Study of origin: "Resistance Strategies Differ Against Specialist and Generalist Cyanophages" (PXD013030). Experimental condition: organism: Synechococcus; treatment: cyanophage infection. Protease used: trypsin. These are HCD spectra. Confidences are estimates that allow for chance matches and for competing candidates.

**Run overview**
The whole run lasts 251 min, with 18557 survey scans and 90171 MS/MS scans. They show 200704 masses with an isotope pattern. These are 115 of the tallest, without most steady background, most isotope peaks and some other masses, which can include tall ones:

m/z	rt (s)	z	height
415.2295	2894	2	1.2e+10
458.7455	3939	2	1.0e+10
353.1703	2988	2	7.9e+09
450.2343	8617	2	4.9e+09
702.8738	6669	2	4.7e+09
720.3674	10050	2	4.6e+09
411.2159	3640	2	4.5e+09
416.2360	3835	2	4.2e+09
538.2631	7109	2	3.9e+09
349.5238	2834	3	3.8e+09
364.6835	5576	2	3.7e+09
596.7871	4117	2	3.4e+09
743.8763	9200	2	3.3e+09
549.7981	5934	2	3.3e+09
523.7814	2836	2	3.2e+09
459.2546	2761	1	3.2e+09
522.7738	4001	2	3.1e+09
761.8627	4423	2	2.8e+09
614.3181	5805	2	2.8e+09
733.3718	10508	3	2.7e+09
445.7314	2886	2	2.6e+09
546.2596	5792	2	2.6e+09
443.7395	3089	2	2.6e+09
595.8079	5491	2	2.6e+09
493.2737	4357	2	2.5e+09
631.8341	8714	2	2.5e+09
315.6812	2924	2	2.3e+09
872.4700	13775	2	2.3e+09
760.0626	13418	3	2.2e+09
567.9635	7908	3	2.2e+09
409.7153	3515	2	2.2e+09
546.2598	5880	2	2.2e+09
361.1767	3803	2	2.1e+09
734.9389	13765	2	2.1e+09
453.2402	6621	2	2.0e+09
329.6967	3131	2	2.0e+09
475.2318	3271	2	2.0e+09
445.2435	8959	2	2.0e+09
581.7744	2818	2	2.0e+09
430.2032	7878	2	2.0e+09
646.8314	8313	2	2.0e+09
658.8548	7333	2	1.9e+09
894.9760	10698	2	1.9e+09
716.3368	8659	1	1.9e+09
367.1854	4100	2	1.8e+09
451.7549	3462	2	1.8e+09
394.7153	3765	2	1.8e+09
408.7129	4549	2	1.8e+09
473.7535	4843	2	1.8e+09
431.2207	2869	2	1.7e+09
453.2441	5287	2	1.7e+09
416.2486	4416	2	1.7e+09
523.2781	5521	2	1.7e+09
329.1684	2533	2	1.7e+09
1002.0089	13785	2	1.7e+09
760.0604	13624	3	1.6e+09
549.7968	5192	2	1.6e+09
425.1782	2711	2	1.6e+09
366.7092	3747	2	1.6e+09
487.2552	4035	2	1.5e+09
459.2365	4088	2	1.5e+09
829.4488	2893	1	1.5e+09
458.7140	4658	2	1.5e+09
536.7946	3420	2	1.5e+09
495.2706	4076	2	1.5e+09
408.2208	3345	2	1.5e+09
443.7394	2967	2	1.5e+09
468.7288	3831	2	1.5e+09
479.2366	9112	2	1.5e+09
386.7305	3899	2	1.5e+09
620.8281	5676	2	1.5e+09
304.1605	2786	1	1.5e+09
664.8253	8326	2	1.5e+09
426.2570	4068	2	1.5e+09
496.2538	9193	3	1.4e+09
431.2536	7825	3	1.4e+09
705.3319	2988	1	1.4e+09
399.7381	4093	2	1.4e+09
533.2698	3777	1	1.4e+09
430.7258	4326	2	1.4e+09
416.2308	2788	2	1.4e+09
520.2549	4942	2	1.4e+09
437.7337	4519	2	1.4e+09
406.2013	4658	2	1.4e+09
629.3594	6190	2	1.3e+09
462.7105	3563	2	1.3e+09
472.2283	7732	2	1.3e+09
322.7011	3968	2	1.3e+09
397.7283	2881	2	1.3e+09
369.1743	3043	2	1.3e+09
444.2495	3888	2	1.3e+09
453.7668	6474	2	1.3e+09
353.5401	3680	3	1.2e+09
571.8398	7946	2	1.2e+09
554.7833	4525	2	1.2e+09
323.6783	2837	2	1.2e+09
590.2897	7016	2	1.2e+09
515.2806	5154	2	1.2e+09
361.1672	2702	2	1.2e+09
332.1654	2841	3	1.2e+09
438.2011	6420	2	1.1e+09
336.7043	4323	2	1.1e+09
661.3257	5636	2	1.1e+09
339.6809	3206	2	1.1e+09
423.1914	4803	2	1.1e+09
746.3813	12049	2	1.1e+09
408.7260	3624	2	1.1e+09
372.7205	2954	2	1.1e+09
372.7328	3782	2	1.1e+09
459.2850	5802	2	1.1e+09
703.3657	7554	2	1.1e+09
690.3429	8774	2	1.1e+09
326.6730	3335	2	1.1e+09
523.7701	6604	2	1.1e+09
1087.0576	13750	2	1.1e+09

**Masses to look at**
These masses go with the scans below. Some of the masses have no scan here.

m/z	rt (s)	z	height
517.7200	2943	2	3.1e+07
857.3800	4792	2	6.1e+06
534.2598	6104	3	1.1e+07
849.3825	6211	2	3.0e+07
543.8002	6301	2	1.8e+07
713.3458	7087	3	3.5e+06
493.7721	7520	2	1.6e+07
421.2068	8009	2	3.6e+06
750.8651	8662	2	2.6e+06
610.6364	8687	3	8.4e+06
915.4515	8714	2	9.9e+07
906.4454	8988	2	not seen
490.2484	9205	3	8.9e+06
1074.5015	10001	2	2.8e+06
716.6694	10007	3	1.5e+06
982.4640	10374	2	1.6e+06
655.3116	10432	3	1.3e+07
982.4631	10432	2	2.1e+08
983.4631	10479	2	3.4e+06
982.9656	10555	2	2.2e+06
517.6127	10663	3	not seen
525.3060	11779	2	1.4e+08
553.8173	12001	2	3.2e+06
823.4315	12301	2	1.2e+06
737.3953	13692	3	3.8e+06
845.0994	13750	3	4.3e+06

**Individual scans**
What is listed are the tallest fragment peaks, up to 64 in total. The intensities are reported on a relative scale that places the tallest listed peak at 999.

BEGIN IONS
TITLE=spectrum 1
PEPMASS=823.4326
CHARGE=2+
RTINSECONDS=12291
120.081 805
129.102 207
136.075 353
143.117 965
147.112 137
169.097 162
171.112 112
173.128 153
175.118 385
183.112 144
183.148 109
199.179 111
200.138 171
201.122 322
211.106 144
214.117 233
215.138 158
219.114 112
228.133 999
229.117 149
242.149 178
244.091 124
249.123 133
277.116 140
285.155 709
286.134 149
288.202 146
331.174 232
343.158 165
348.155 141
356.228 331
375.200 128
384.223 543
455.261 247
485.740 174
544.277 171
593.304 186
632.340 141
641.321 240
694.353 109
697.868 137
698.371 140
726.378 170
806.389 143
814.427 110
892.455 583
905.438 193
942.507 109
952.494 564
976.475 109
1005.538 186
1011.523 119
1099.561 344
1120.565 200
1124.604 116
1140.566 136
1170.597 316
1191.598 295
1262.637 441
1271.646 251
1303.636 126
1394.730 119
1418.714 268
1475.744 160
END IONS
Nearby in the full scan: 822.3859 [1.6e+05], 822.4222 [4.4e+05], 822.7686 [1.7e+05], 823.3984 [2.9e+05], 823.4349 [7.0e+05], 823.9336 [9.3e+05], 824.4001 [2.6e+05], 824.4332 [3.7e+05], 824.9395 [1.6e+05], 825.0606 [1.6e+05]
Fragment ions: y1 (147.112); y5 (632.340); y7 (892.455); y8 (1005.538); y9 (1120.565); y10 (1191.598); y11 (1262.637); y13 (1418.714); y14 (1475.744); b1 (171.112); b2 (228.133); b3 (285.155); b4 (384.223); b5 (455.261); b7 (641.321); y1-H2O (129.102); a1 (143.117); a2 (200.138); a4 (356.228); precursor-H2O++ (814.427); internal DL-CO (201.122); internal GGV (214.117); internal DL (229.117); internal VAA (242.149); Imm-Y (136.075)
Leading candidate: [+57.0215]-IGGVAADLPYGWLEK - strong, 90%

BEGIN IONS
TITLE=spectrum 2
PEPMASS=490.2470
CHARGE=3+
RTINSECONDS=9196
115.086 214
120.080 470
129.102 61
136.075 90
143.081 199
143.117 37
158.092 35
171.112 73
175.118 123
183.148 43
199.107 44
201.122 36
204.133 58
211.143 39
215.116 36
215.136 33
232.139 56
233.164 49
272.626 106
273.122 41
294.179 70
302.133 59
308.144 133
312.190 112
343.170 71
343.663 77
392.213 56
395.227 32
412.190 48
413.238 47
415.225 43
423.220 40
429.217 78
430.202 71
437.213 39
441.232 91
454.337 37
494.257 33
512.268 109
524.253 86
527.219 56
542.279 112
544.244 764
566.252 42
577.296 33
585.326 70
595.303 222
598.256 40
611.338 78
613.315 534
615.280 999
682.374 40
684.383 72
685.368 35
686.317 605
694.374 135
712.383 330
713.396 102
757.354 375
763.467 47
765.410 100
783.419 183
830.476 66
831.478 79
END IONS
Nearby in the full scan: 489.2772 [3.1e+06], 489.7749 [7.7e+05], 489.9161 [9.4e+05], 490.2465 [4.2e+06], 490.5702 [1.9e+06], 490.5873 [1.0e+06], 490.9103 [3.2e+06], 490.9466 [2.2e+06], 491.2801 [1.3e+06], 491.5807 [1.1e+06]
Fragment ions: y1 (175.118); y2 (232.139); y4 (429.217); y4++ (215.116); y5 (544.244); y5++ (272.626); y6 (615.280); y6++ (308.144); y7 (686.317); y7++ (343.663); y8 (757.354); b2 (199.107); b3 (312.190); b4 (413.238); b5 (542.279); b6 (613.315); b7 (712.383); b8 (783.419); y1-NH3 (158.092); y3-NH3 (343.170); y4-NH3 (412.190); y5-NH3 (527.219); y6-NH3 (598.256); b3-H2O (294.179); b4-H2O (395.227); b6-H2O (595.303); b7-H2O (694.374); b8-H2O (765.410); a2 (171.112); internal AA-CO (115.086); internal AA (143.081); internal PL-CO (183.148); internal PL (211.143); internal LT (215.136); internal TEA (302.133); internal PLTE (441.232); internal PLTEA (512.268); internal PLTEAV (611.338)
Leading candidate: TPLTEAVAAADS[-18.0106]QGR - moderate, 80%; TPLTEAVAAAD[-18.0106]SQGR - very weak, 10%
Too few site-determining ions to place the modification firmly.

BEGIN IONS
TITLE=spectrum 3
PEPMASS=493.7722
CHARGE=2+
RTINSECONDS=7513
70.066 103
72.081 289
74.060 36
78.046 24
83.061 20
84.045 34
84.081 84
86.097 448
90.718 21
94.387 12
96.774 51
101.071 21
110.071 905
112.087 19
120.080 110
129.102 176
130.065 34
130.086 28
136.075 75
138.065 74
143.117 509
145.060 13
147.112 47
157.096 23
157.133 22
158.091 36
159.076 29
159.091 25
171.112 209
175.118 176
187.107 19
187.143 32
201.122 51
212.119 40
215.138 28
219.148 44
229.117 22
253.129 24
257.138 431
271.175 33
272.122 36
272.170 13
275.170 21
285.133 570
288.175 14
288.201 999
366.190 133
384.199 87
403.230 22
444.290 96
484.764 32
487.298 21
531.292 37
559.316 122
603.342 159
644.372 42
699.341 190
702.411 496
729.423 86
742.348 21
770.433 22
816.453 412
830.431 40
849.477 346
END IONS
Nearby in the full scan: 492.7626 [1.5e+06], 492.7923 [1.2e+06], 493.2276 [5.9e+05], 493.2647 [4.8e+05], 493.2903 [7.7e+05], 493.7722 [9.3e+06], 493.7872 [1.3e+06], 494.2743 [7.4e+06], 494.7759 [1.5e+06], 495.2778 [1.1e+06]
Fragment ions: y1 (175.118); y3 (403.230); y5 (603.342); y6 (702.411); y7 (849.477); b2 (285.133); b3 (384.199); y1-NH3 (158.091); b3-H2O (366.190); a2 (257.138); precursor-H2O++ (484.764); internal VS (187.107); internal SL (201.122); internal EV (229.117); Imm-V (72.081); Imm-E-H2O (84.045); Imm-L/I (86.097); Imm-H (110.071); Imm-R-NH3 (112.087); Imm-F (120.080)
Leading candidate: HFVSLEVR - very strong, 98%

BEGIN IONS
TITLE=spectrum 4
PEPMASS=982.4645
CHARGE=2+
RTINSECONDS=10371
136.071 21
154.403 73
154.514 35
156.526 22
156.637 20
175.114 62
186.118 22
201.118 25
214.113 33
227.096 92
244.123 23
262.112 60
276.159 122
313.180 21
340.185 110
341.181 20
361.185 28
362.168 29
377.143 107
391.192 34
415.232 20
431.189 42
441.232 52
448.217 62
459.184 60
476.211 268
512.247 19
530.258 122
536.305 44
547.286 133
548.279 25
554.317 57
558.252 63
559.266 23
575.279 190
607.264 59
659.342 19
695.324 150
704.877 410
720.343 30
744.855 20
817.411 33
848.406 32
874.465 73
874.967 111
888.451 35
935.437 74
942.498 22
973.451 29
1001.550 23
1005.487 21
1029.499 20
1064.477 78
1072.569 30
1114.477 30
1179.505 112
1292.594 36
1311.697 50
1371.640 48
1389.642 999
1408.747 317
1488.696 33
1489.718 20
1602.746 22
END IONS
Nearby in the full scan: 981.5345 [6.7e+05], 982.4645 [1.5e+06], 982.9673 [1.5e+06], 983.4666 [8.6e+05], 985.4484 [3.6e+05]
Fragment ions: y3 (391.192); y5 (607.264); y6 (720.343); y8 (848.406); y10 (1064.477); y11 (1179.505); y12 (1292.594); y13 (1389.642); y13++ (695.324); y14 (1488.696); y14++ (744.855); y15 (1602.746); b3 (362.168); b4 (476.211); b5 (575.279); y13-H2O (1371.640); b4-NH3 (459.184); b5-NH3 (558.252); a4 (448.217); a5 (547.286); precursor-H2O++ (973.451); internal FNV (361.185); internal DFN (377.143)
Leading candidate: VDFNVPLN[+0.9840]DTGAITDDTR - very strong, 99%

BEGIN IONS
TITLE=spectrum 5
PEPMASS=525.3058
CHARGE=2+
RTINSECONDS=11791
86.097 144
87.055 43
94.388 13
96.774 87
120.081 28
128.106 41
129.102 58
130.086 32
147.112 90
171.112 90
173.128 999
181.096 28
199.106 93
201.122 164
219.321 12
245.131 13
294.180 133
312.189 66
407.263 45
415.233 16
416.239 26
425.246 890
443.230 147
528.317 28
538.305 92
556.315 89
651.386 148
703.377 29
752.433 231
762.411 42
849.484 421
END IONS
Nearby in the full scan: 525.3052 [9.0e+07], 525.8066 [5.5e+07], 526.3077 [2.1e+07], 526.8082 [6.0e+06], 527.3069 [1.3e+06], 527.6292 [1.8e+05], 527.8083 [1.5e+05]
Fragment ions: y1 (147.112); y2 (294.180); y3 (407.263); y4 (538.305); y5 (651.386); y6 (752.433); y7 (849.484); y7++ (425.246); b2 (201.122); y1-H2O (129.102); y1-NH3 (130.086); y7-H2O++ (416.239); a2 (173.128); internal PT-CO (171.112); internal PT-H2O (181.096); internal PT (199.106); internal LM (245.131); internal IPT (312.189); internal PTLM (443.230); internal PTLML (556.315); internal PTLMLF (703.377); Imm-L/I (86.097); Imm-F (120.081)
Leading candidate: SIPTLMLFK - moderate, 65%; SIPTLMIFK - very weak, 35%
The I/L forms fit the peaks equally well.

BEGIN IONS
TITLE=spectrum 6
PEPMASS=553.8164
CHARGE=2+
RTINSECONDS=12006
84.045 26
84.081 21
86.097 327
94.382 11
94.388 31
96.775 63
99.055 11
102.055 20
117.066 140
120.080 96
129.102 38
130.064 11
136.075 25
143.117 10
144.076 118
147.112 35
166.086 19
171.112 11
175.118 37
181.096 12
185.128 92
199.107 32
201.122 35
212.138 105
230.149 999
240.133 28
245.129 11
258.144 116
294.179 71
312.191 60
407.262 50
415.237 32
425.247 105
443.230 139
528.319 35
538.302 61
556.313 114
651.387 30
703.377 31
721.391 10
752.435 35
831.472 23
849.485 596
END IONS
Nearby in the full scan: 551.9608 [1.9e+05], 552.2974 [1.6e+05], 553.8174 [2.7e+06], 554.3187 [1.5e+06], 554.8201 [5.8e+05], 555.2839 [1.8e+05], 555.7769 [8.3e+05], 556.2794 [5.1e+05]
Fragment ions: y1 (147.112); y2 (294.179); y3 (407.262); y4 (538.302); y5 (651.387); y6 (752.435); y7 (849.485); y7++ (425.247); b2 (258.144); y1-H2O (129.102); y7-H2O (831.472); b2-H2O (240.133); a1 (117.066); a2 (230.149); internal PT-CO (171.112); internal PT-H2O (181.096); internal PT (199.107); internal LM (245.129); internal IPT (312.191); internal PTLM (443.230); internal PTLMI (556.313); internal PTLMIF (703.377); Imm-K-NH3 (84.081); Imm-L/I (86.097); Imm-F (120.080)
Leading candidate: [+57.0215]-SIPTLMIFK - very weak, 35%; [+57.0215]-SIPTLMLFK - very weak, 35%
The I/L forms fit the peaks equally well.

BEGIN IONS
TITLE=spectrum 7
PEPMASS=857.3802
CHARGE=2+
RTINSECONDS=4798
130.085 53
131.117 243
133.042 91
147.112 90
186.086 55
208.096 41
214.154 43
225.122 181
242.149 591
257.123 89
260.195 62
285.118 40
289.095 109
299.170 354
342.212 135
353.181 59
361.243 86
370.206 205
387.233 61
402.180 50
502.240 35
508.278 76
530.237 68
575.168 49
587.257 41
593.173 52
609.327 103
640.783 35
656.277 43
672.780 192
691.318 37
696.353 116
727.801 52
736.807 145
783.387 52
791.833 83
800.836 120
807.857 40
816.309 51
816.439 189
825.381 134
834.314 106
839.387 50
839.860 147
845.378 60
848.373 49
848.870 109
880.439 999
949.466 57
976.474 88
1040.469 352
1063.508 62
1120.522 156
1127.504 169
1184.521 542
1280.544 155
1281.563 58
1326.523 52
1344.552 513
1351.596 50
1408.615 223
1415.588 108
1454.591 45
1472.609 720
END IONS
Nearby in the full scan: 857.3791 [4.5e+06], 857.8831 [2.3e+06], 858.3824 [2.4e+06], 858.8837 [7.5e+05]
Fragment ions: y1 (147.112); y2 (260.195); y3 (361.243); y4 (508.278); y5 (609.327); y6 (696.353); y7 (783.387); y8 (880.439); y9 (1040.469); y10 (1127.504); y11 (1184.521); y12 (1344.552); y12++ (672.780); y13 (1415.588); y14 (1472.609); y14++ (736.807); y15++ (800.836); b2 (242.149); b3 (299.170); b4 (370.206); b5 (530.237); b6 (587.257); b8 (834.314); y1-NH3 (130.085); y8-CH4SO (816.439); y9-CH4SO (976.474); y10-CH4SO (1063.508); y11-CH4SO (1120.522); y12-CH4SO++ (640.783); y13-CH4SO (1351.596); y14-CH4SO (1408.615); y14-H2O++ (727.801); y15-H2O++ (791.833); b2-NH3 (225.122); b4-NH3 (353.181); b7-H2O (656.277); b8-H2O (816.309); a2 (214.154); a4 (342.212); a5 (502.240); precursor-CH4SO++ (825.381); precursor-H2O++ (848.373); precursor-NH3++ (848.870); internal QG (186.086); internal QGA (257.123); internal GAC[+57.0215] (289.095); Imm-C(cam) (133.042)
Leading candidate: LQGAC[+57.0215]GSC[+57.0215]PSSTM[+15.9949]TLK - very strong, 99%

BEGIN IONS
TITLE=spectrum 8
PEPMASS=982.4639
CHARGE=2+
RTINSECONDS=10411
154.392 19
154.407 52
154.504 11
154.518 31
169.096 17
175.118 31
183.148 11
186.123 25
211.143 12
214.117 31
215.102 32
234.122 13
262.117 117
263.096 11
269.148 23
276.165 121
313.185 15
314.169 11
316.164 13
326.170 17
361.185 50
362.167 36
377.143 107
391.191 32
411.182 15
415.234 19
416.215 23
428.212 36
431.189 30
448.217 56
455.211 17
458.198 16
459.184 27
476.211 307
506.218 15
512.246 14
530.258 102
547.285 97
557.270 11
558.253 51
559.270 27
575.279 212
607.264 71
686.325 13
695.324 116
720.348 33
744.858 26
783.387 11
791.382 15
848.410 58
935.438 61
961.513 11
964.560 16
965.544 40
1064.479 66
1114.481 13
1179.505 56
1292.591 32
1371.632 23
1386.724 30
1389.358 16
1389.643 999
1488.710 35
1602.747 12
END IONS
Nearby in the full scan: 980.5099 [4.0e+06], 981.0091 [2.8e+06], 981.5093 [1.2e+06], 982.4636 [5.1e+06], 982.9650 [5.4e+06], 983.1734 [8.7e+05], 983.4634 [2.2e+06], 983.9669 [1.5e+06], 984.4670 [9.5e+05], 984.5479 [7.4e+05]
Same precursor as scan 4. Shared peaks include scan 4's y10, y11, y12, y13, y13++, y14, y14++ and y15.
Fragment ions: y1 (175.118); y2 (276.165); y3 (391.191); y4 (506.218); y5 (607.264); y6 (720.348); y7 (791.382); y8 (848.410); y10 (1064.479); y11 (1179.505); y12 (1292.591); y13 (1389.643); y13++ (695.324); y14 (1488.710); y14++ (744.858); y15 (1602.747); b2 (215.102); b3 (362.167); b4 (476.211); b5 (575.279); y13-H2O (1371.632); y13-H2O++ (686.325); b4-H2O (458.198); b4-NH3 (459.184); b5-H2O (557.270); b5-NH3 (558.253); a4 (448.217); a5 (547.285); internal PL-CO (183.148); internal NV-CO (186.123); internal PL (211.143); internal NV (214.117); internal FN-CO (234.122); internal FN (262.117); internal PLN[+0.9840] (326.170); internal FNV (361.185); internal DFN (377.143)
Leading candidate: VDFNVPLN[+0.9840]DTGAITDDTR - very strong, 99%

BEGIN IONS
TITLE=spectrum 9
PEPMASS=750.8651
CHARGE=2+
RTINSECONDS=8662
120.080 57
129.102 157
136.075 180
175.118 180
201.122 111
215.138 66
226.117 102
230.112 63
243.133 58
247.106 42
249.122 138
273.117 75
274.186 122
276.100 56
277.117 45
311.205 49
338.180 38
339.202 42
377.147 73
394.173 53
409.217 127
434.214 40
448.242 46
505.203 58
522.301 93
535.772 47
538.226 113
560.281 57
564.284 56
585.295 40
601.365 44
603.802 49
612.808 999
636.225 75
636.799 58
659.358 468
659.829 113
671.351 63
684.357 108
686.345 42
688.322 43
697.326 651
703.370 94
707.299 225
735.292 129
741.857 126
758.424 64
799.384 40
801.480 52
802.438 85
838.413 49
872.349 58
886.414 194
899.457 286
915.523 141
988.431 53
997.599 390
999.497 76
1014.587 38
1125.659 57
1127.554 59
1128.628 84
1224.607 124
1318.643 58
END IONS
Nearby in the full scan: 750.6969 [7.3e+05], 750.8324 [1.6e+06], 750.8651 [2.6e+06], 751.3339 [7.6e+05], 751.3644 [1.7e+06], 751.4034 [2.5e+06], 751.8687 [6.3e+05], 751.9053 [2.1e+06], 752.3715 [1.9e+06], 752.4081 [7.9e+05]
Fragment ions: none made
Leading candidate: no confident match

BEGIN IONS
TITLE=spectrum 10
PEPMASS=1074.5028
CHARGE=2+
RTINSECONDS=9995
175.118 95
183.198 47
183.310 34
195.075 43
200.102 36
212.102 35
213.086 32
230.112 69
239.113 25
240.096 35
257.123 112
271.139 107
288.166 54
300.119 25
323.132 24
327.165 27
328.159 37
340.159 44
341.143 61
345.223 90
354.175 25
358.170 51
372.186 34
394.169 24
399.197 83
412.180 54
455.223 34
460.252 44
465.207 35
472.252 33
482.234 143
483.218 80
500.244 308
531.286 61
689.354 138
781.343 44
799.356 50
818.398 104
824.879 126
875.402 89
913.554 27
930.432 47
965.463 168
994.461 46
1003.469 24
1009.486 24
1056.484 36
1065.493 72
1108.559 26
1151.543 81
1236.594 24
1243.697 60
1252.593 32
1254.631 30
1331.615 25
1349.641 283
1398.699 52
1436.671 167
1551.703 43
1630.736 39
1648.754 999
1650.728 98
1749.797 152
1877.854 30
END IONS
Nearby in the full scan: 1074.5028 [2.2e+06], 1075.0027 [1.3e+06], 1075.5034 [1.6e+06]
Fragment ions: y1 (175.118); y3 (345.223); y4 (460.252); y5 (531.286); y7 (689.354); y8 (818.398); y9 (965.463); y10 (1151.543); y14 (1551.703); y15 (1648.754); y15++ (824.879); y16 (1749.797); y16++ (875.402); y17 (1877.854); y18++ (1003.469); b3 (271.139); b4 (399.197); b5 (500.244); y15-H2O (1630.736); y17-H2O++ (930.432); y18-H2O++ (994.461); b5-H2O (482.234); b5-NH3 (483.218); a5 (472.252); precursor-H2O++ (1065.493); internal AQ (200.102); internal QT-H2O (212.102); internal QT (230.112); internal QQ (257.123); internal QTP (327.165); internal AQQ (328.159); internal QQT-H2O (340.159); internal QQT (358.170); internal QQTP (455.223)
Leading candidate: AAQQTPESPSWFEGTADAVR - very strong, 99%

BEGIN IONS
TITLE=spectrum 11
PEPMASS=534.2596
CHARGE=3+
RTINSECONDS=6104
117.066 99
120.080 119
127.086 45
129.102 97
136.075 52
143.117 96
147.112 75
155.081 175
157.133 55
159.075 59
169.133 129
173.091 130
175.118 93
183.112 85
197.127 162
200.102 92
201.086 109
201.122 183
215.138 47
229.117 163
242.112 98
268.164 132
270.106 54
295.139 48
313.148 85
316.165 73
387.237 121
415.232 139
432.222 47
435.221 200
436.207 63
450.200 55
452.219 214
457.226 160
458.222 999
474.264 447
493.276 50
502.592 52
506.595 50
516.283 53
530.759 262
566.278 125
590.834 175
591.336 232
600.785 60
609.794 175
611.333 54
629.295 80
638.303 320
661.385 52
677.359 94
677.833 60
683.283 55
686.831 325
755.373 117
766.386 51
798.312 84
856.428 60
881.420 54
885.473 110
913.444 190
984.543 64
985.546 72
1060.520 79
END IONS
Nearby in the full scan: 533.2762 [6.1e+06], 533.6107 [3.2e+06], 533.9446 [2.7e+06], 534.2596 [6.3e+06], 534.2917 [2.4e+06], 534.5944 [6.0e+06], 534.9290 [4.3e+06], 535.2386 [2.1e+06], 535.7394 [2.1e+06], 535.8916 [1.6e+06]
Fragment ions: y1 (175.118); y4 (474.264); y7 (755.373); y8 (856.428); y9 (913.444); y9++ (457.226); y10 (1060.520); y10++ (530.759); y11++ (566.278); y12++ (609.794); y13++ (638.303); y14++ (686.831); y14+++ (458.222); b2 (229.117); y12-H2O++ (600.785); y13-H2O++ (629.295); a2 (201.122); internal PG-CO (127.086); internal PG (155.081); internal SA (159.075); internal PGS (242.112); internal DPG (270.106); internal PGSA (313.148); Imm-F (120.080)
Leading candidate: LDPGSAFGTGSHPTTR - weak, 50%; IDPGSAFGTGSHPTTR - weak, 50%
The I/L forms fit the peaks equally well.

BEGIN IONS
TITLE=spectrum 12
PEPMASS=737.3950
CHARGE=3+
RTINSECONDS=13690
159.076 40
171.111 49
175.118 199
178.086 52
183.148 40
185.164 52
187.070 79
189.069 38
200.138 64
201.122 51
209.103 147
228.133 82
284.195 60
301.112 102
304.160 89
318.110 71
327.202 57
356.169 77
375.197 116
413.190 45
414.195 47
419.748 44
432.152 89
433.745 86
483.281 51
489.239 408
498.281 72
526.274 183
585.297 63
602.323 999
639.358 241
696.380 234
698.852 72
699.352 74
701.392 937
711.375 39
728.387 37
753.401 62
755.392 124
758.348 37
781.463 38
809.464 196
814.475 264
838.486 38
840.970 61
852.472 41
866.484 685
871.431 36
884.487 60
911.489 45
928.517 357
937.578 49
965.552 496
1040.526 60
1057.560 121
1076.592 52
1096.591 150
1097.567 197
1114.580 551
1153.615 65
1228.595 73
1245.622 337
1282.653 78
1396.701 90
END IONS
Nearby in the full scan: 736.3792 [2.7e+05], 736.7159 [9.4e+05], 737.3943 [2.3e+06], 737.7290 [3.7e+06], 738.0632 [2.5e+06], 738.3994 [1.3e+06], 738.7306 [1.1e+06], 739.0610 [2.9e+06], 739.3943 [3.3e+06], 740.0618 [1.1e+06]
Fragment ions: y1 (175.118); y2 (304.160); y3 (375.197); y4 (489.239); y5 (602.323); y6 (701.392); y7 (814.475); y8 (928.517); y9 (1057.560); y10 (1114.580); y11 (1245.622); b2 (209.103); b3 (356.169); b4 (413.190); b5 (526.274); b6 (639.358); b7 (696.380); b8 (809.464); b9 (866.484); b9++ (433.745); b10 (965.552); b10++ (483.281); b11 (1096.591); b12 (1153.615); b13 (1282.653); b14 (1396.701); b14++ (698.852); b15++ (755.392); y5-NH3 (585.297); y8-NH3 (911.489); y9-NH3 (1040.526); y11-NH3 (1228.595); b17-H2O++ (852.472); a5 (498.281); a8 (781.463); a9 (838.486); internal GE-CO (159.076); internal GL (171.111); internal GE (187.070); internal MG (189.069); internal NL-CO (200.138); internal NL (228.133); internal GLI (284.195); internal GEN (301.112); internal MGE (318.110); internal NLV (327.202); internal GENL (414.195); internal MGEN (432.152); b14++ M+1 (699.352)
Leading candidate: AHFGLIGLGVMGENLVLNAER - very strong, 99%

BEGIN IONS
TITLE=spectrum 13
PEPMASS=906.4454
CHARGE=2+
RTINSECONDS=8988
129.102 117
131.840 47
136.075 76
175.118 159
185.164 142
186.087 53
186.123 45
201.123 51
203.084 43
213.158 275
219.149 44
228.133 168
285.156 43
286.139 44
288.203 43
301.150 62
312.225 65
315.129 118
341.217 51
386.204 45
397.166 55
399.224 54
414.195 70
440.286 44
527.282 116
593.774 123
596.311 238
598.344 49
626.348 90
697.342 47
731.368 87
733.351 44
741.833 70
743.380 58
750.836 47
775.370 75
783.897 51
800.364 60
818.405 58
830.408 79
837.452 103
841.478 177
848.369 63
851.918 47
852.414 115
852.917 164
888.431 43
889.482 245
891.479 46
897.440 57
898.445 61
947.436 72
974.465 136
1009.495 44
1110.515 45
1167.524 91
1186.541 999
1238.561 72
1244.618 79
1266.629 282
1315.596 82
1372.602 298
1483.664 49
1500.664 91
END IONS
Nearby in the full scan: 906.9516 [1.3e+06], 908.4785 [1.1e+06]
Fragment ions: y1 (175.118); y2 (288.203); y6 (596.311); y7 (743.380); y8 (830.408); y10 (974.465); y12 (1186.541); y12++ (593.774); y13 (1315.596); y14 (1372.602); y15 (1500.664); y15++ (750.836); y16++ (800.364); b2 (213.158); b3 (312.225); b4 (440.286); b6 (626.348); y15-H2O++ (741.833); a2 (185.164); precursor-H2O++ (897.440); internal QG (186.087); internal VQ (228.133); internal VQG (285.156); internal QGE (315.129); internal LVQ (341.217); internal VQGE (414.195)
Leading candidate: VLVQGEPDGSSFPN[-17.0265]GGIR - moderate, 70%

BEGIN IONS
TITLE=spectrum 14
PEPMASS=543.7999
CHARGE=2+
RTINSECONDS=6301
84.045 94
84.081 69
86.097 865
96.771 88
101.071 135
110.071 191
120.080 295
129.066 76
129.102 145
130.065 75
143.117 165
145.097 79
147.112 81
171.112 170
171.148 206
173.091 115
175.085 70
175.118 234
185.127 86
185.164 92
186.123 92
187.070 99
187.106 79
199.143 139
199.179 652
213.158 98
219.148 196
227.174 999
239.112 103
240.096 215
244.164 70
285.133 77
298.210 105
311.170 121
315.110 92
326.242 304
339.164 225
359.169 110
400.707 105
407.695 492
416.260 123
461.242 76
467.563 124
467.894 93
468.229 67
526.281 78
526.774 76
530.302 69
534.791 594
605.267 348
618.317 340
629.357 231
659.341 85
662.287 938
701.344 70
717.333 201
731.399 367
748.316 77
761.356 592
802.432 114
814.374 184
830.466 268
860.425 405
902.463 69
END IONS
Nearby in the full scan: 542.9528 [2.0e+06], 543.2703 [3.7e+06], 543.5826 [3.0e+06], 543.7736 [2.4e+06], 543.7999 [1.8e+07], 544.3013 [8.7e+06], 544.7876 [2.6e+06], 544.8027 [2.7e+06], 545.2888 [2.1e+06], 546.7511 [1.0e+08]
Fragment ions: y1 (147.112); y6 (605.267); y7 (662.287); y8 (761.356); y9 (860.425); b2 (227.174); b3 (326.242); y1-H2O (129.102); y2-H2O (186.123); y2-NH3 (187.106); a2 (199.179); precursor-H2O++ (534.791); internal VV-CO (171.148); internal LV-CO (185.164); internal VV (199.143); internal LV (213.158); Imm-K-NH3 (84.081); Imm-L/I (86.097)
Leading candidate: LLVVGPSGC[+57.0215]GK - very strong, 99%

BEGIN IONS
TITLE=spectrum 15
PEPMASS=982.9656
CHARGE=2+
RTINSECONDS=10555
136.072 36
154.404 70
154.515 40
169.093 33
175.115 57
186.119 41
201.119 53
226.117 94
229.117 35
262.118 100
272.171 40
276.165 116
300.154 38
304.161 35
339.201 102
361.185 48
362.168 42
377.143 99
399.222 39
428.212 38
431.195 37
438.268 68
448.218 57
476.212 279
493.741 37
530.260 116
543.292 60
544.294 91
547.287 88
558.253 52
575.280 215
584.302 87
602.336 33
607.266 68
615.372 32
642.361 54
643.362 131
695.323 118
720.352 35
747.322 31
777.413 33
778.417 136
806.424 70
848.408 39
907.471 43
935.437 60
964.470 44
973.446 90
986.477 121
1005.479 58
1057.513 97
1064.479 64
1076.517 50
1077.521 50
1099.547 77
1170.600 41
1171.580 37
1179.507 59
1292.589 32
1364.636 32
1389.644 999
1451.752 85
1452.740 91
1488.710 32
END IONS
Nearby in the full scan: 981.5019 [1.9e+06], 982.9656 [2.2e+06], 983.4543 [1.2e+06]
Fragment ions: y2 (276.165); y5 (607.266); y6 (720.352); y8 (848.408); y10 (1064.479); y11 (1179.507); y12 (1292.589); y13 (1389.644); y13++ (695.323); y14 (1488.710); b3 (362.168); b4 (476.212); b5 (575.280); b5-NH3 (558.253); a4 (448.218); a5 (547.287); internal LN[+0.9840] (229.117); internal FN (262.118); internal FNV (361.185); internal DFN (377.143)
Leading candidate: VDFNVPLN[+0.9840]DTGAITDDTR picked at isotope +1 - strong, 90%

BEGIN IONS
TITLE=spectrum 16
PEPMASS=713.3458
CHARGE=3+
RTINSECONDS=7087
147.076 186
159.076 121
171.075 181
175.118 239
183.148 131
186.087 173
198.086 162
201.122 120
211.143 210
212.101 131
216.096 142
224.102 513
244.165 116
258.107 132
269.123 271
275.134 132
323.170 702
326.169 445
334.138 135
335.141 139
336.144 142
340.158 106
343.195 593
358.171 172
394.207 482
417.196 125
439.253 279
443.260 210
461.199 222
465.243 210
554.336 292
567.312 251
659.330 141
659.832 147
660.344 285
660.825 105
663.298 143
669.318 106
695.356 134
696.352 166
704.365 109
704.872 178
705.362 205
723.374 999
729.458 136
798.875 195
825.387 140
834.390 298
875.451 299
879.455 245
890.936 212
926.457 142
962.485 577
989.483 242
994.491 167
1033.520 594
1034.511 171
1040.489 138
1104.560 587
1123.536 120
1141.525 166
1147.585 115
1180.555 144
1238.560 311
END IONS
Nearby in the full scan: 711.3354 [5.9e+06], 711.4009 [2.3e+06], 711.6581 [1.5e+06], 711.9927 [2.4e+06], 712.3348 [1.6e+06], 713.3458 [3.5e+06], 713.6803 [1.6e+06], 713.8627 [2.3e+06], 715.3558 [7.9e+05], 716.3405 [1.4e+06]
Fragment ions: none made
Leading candidate: not identified

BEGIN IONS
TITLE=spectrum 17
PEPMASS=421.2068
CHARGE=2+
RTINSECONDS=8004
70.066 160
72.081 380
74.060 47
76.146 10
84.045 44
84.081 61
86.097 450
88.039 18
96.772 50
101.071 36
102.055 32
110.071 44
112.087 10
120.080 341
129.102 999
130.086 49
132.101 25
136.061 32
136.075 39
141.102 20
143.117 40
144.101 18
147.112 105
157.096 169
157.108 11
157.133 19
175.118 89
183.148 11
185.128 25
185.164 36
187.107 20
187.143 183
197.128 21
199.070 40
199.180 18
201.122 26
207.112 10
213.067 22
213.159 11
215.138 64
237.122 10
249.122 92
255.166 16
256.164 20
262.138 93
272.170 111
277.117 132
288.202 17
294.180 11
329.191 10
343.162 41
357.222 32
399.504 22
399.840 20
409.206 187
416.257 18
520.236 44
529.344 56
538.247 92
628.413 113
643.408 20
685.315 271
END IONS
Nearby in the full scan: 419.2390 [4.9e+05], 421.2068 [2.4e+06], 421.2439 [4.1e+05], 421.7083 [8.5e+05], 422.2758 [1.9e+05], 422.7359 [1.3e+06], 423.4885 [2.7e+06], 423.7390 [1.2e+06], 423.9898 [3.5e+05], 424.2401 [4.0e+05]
Fragment ions: y1 (147.112); y2 (262.138); y3 (409.206); y4 (538.247); y5 (685.315); y5++ (343.162); b2 (157.096); y1-NH3 (130.086); y4-H2O (520.236); a2 (129.102); internal FE-CO (249.122); internal FE (277.117); Imm-V (72.081); Imm-E-H2O (84.045); Imm-K-NH3 (84.081); Imm-D (88.039); Imm-E (102.055); Imm-F (120.080)
Leading candidate: GVFEFDK - very strong, 98%

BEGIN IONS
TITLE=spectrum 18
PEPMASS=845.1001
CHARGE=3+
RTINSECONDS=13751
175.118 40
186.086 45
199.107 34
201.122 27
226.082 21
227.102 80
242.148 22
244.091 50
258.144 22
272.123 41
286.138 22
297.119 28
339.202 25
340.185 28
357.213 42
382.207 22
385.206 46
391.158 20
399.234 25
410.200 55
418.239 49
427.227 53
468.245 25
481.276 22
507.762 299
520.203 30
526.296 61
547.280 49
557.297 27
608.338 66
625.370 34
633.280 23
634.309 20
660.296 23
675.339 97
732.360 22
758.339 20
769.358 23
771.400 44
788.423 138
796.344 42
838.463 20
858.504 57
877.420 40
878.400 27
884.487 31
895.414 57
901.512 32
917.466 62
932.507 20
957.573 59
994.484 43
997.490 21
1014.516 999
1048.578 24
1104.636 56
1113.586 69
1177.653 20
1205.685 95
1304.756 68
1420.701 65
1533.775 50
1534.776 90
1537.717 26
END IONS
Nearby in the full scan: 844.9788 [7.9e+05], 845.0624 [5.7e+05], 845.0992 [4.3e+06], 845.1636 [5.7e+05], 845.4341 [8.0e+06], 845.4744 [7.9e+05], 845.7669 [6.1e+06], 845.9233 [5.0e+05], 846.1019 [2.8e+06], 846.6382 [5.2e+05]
Fragment ions: y1 (175.118); y4 (418.239); y5 (547.280); y6 (675.339); y8 (917.466); y9 (1014.516); y9++ (507.762); y10 (1113.586); y10++ (557.297); b2 (186.086); b5 (427.227); b6 (526.296); b7 (625.370); b8 (788.423); b9 (901.512); b10 (1048.578); b13 (1420.701); y9-NH3 (997.490); b4-NH3 (297.119); b5-NH3 (410.200); b7-NH3 (608.338); b8-NH3 (771.400); b9-NH3 (884.487); a5 (399.234); internal PE-CO (199.107); internal EN-H2O (226.082); internal PE (227.102); internal IQ (242.148); internal EN (244.091); internal PEI (340.185); internal FEN (391.158); internal PEIQ (468.245); internal FENE (520.203)
Leading candidate: ANAGLVVYLFENEVPEIQEGSVR - very strong, 99%

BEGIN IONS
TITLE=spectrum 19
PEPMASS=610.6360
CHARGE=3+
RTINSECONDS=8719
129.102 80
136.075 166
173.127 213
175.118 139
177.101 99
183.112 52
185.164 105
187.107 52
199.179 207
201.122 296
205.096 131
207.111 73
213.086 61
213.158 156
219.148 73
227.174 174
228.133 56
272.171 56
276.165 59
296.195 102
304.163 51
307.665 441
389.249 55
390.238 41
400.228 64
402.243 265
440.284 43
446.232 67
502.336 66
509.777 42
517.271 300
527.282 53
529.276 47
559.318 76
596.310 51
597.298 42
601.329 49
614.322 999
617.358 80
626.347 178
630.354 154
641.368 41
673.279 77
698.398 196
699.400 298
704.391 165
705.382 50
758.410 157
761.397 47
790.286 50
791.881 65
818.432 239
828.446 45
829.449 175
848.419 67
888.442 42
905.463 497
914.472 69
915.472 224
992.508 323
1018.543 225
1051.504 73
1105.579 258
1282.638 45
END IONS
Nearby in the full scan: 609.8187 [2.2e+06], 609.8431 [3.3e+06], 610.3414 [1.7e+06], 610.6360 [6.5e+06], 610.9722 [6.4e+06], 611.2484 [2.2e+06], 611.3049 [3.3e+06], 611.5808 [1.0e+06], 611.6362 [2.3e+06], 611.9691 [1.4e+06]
Fragment ions: y1 (175.118); y4 (402.243); y5 (517.271); y6 (614.322); y6++ (307.665); y7 (761.397); y8 (848.419); b2 (213.158); b4 (440.284); b6 (626.347); y6-NH3 (597.298); b7-H2O (705.382); b11-H2O (1051.504); a2 (185.164); internal GGI (228.133)
Leading candidate: VLVQGEPDGSSFPN[+0.9840]GGIR - very strong, 99%

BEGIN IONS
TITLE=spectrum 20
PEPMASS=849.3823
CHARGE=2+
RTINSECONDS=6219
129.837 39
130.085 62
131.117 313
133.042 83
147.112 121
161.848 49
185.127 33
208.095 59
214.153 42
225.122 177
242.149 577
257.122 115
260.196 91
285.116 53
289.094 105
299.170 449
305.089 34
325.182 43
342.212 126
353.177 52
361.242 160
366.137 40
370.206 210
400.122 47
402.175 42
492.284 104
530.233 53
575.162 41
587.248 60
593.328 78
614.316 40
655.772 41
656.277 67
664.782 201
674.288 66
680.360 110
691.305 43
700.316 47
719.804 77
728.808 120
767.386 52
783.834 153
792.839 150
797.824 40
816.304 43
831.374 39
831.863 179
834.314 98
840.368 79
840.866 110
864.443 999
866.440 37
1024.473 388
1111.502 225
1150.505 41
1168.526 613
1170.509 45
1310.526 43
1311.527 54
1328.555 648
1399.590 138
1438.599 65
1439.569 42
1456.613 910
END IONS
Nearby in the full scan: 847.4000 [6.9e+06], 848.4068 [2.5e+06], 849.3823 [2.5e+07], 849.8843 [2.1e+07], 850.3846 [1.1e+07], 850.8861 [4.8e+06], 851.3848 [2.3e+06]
Relative to scan 7, the neutral mass is about 16.00 Da lighter. Recurring here: that scan's b2, b3, b4, b5, b8, y1, y2 and y3. Moved by the same mass: that scan's y4 to 492.284, y5 to 593.328, y6 to 680.360, y7 to 767.386, y8 to 864.443.
Fragment ions: y1 (147.112); y2 (260.196); y3 (361.242); y4 (492.284); y5 (593.328); y6 (680.360); y7 (767.386); y8 (864.443); y9 (1024.473); y10 (1111.502); y11 (1168.526); y12 (1328.555); y12++ (664.782); y13 (1399.590); y14 (1456.613); y14++ (728.808); y15++ (792.839); b2 (242.149); b3 (299.170); b4 (370.206); b5 (530.233); b7 (674.288); b8 (834.314); y1-NH3 (130.085); y12-NH3 (1311.527); y12-H2O++ (655.772); y14-H2O (1438.599); y14-H2O++ (719.804); y15-H2O++ (783.834); b2-NH3 (225.122); b4-NH3 (353.177); b7-H2O (656.277); b8-H2O (816.304); a2 (214.153); a4 (342.212); precursor-H2O++ (840.368); precursor-NH3++ (840.866); internal QGA (257.122); internal GAC[+57.0215] (289.094); internal C[+57.0215]GS (305.089); Imm-C(cam) (133.042)
Leading candidate: LQGAC[+57.0215]GSC[+57.0215]PSSTMTLK - very strong, 99%

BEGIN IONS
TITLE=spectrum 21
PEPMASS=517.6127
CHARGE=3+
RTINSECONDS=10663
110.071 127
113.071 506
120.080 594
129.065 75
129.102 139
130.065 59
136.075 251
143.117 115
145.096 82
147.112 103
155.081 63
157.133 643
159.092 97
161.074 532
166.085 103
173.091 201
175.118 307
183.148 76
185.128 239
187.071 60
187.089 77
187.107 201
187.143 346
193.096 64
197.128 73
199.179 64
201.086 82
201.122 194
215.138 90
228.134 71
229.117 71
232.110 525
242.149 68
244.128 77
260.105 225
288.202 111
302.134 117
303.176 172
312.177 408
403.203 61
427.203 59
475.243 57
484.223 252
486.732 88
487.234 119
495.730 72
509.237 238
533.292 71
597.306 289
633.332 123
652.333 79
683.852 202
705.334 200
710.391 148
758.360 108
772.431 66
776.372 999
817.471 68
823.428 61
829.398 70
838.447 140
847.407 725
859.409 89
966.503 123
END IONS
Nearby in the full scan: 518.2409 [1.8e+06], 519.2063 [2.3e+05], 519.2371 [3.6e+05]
Fragment ions: y1 (175.118); y2 (312.177); y3 (427.203); y4 (484.223); y5 (597.306); y6 (710.391); y7 (838.447); y8 (966.503); y9++ (533.292); y11++ (633.332); y12++ (683.852); b2 (185.128); y8-NH3++ (475.243); b8-H2O (823.428); a2 (157.133); internal TAE (302.134); Imm-H (110.071)
Leading candidate: ALTAEVQQLLGDHR - weak, 50%; AITAEVQQLLGDHR - weak, 50%
The I/L forms fit the peaks equally well.

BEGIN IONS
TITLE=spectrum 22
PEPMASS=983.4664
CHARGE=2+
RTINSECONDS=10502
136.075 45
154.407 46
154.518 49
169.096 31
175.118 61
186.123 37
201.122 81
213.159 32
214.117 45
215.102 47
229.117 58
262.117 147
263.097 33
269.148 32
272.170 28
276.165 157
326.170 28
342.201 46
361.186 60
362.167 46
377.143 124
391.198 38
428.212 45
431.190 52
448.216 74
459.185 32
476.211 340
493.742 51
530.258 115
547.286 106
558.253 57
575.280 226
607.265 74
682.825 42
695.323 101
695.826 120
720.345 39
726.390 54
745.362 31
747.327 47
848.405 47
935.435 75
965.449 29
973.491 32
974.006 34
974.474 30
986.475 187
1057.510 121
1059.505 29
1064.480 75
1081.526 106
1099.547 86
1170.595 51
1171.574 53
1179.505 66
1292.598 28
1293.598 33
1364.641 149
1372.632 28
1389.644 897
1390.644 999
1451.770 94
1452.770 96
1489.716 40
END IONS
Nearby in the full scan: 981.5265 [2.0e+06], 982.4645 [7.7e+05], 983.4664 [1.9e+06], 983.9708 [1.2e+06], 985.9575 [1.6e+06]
Fragment ions: y1 (175.118); y2 (276.165); y5 (607.265); y6 (720.345); y8 (848.405); y10 (1064.480); y11 (1179.505); y12 (1292.598); y13 (1389.644); y13++ (695.323); b2 (215.102); b3 (362.167); b4 (476.211); b5 (575.280); b4-NH3 (459.185); b5-NH3 (558.253); a4 (448.216); a5 (547.286); internal PLN[+0.9840] (326.170); internal FNV (361.186); internal DFN (377.143); y13++ M+1 (695.826); y12 M+1 (1293.598); y13 M+1 (1390.644)
Leading candidate: VDFNVPLN[+0.9840]DTGAITDDTR picked at isotope +2 - strong, 90%

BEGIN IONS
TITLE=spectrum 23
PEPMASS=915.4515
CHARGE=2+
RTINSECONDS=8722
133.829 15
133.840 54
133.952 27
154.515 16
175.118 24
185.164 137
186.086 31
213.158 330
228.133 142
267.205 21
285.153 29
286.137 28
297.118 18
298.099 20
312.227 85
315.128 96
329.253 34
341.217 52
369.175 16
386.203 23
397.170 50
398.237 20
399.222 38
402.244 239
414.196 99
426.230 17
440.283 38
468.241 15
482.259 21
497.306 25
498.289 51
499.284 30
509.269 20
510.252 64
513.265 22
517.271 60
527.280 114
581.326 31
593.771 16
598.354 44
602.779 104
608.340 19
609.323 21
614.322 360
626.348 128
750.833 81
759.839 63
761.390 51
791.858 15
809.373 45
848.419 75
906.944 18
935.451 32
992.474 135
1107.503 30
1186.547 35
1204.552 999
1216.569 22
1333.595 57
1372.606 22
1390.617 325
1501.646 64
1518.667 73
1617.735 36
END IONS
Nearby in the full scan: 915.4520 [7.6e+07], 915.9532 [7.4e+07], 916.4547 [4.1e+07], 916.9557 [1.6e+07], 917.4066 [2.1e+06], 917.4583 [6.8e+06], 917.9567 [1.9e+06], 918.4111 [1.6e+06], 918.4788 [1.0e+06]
Same neutral mass as scan 19, at another charge and at about the same time. Shared peaks include that scan's b4, b6, y1, y4, y5, y6, y7 and y8.
Fragment ions: y1 (175.118); y4 (402.244); y5 (517.271); y6 (614.322); y7 (761.390); y8 (848.419); y9 (935.451); y10 (992.474); y11 (1107.503); y12 (1204.552); y12++ (602.779); y13 (1333.595); y14 (1390.617); y15 (1518.667); y15++ (759.839); y16 (1617.735); y16++ (809.373); b2 (213.158); b3 (312.227); b4 (440.283); b5 (497.306); b6 (626.348); b12 (1216.569); y12-H2O (1186.547); y12-H2O++ (593.771); y14-H2O (1372.606); y15-NH3 (1501.646); y15-H2O++ (750.833); b6-H2O (608.340); b6-NH3 (609.323); a2 (185.164); a6 (598.354); precursor-NH3++ (906.944); internal QG (186.086); internal VQ (228.133); internal VQG (285.153); internal QGE-H2O (297.118); internal QGE (315.128); internal LVQ (341.217); internal LVQG (398.237); internal VQGE (414.196)
Leading candidate: VLVQGEPDGSSFPN[+0.9840]GGIR - very strong, 99%

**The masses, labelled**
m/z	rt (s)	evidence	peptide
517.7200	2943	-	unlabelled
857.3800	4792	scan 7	LQGAC[+57.0215]GSC[+57.0215]PSSTM[+15.9949]TLK
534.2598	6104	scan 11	LDPGSAFGTGSHPTTR (I or L uncertain)
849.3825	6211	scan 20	LQGAC[+57.0215]GSC[+57.0215]PSSTMTLK
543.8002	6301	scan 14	LLVVGPSGC[+57.0215]GK
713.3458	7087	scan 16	unlabelled
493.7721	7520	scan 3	HFVSLEVR
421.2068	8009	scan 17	GVFEFDK
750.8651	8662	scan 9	unlabelled
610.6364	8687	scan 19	VLVQGEPDGSSFPN[+0.9840]GGIR
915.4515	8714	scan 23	VLVQGEPDGSSFPN[+0.9840]GGIR
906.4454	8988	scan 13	VLVQGEPDGSSFPN[-17.0265]GGIR (uncertain)
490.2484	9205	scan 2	TPLTEAVAAADS[-18.0106]QGR (site uncertain)
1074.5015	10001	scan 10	AAQQTPESPSWFEGTADAVR
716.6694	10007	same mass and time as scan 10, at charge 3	AAQQTPESPSWFEGTADAVR
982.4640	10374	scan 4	VDFNVPLN[+0.9840]DTGAITDDTR
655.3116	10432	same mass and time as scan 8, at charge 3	VDFNVPLN[+0.9840]DTGAITDDTR
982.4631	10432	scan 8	VDFNVPLN[+0.9840]DTGAITDDTR
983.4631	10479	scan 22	VDFNVPLN[+0.9840]DTGAITDDTR picked at isotope +2
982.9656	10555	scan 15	VDFNVPLN[+0.9840]DTGAITDDTR picked at isotope +1
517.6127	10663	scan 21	ALTAEVQQLLGDHR (I or L uncertain)
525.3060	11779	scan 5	SIPTLMLFK (I or L uncertain)
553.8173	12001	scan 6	[+57.0215]-SIPTLMIFK (only a guess)
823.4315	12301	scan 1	[+57.0215]-IGGVAADLPYGWLEK
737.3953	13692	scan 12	AHFGLIGLGVMGENLVLNAER
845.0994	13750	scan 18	ANAGLVVYLFENEVPEIQEGSVR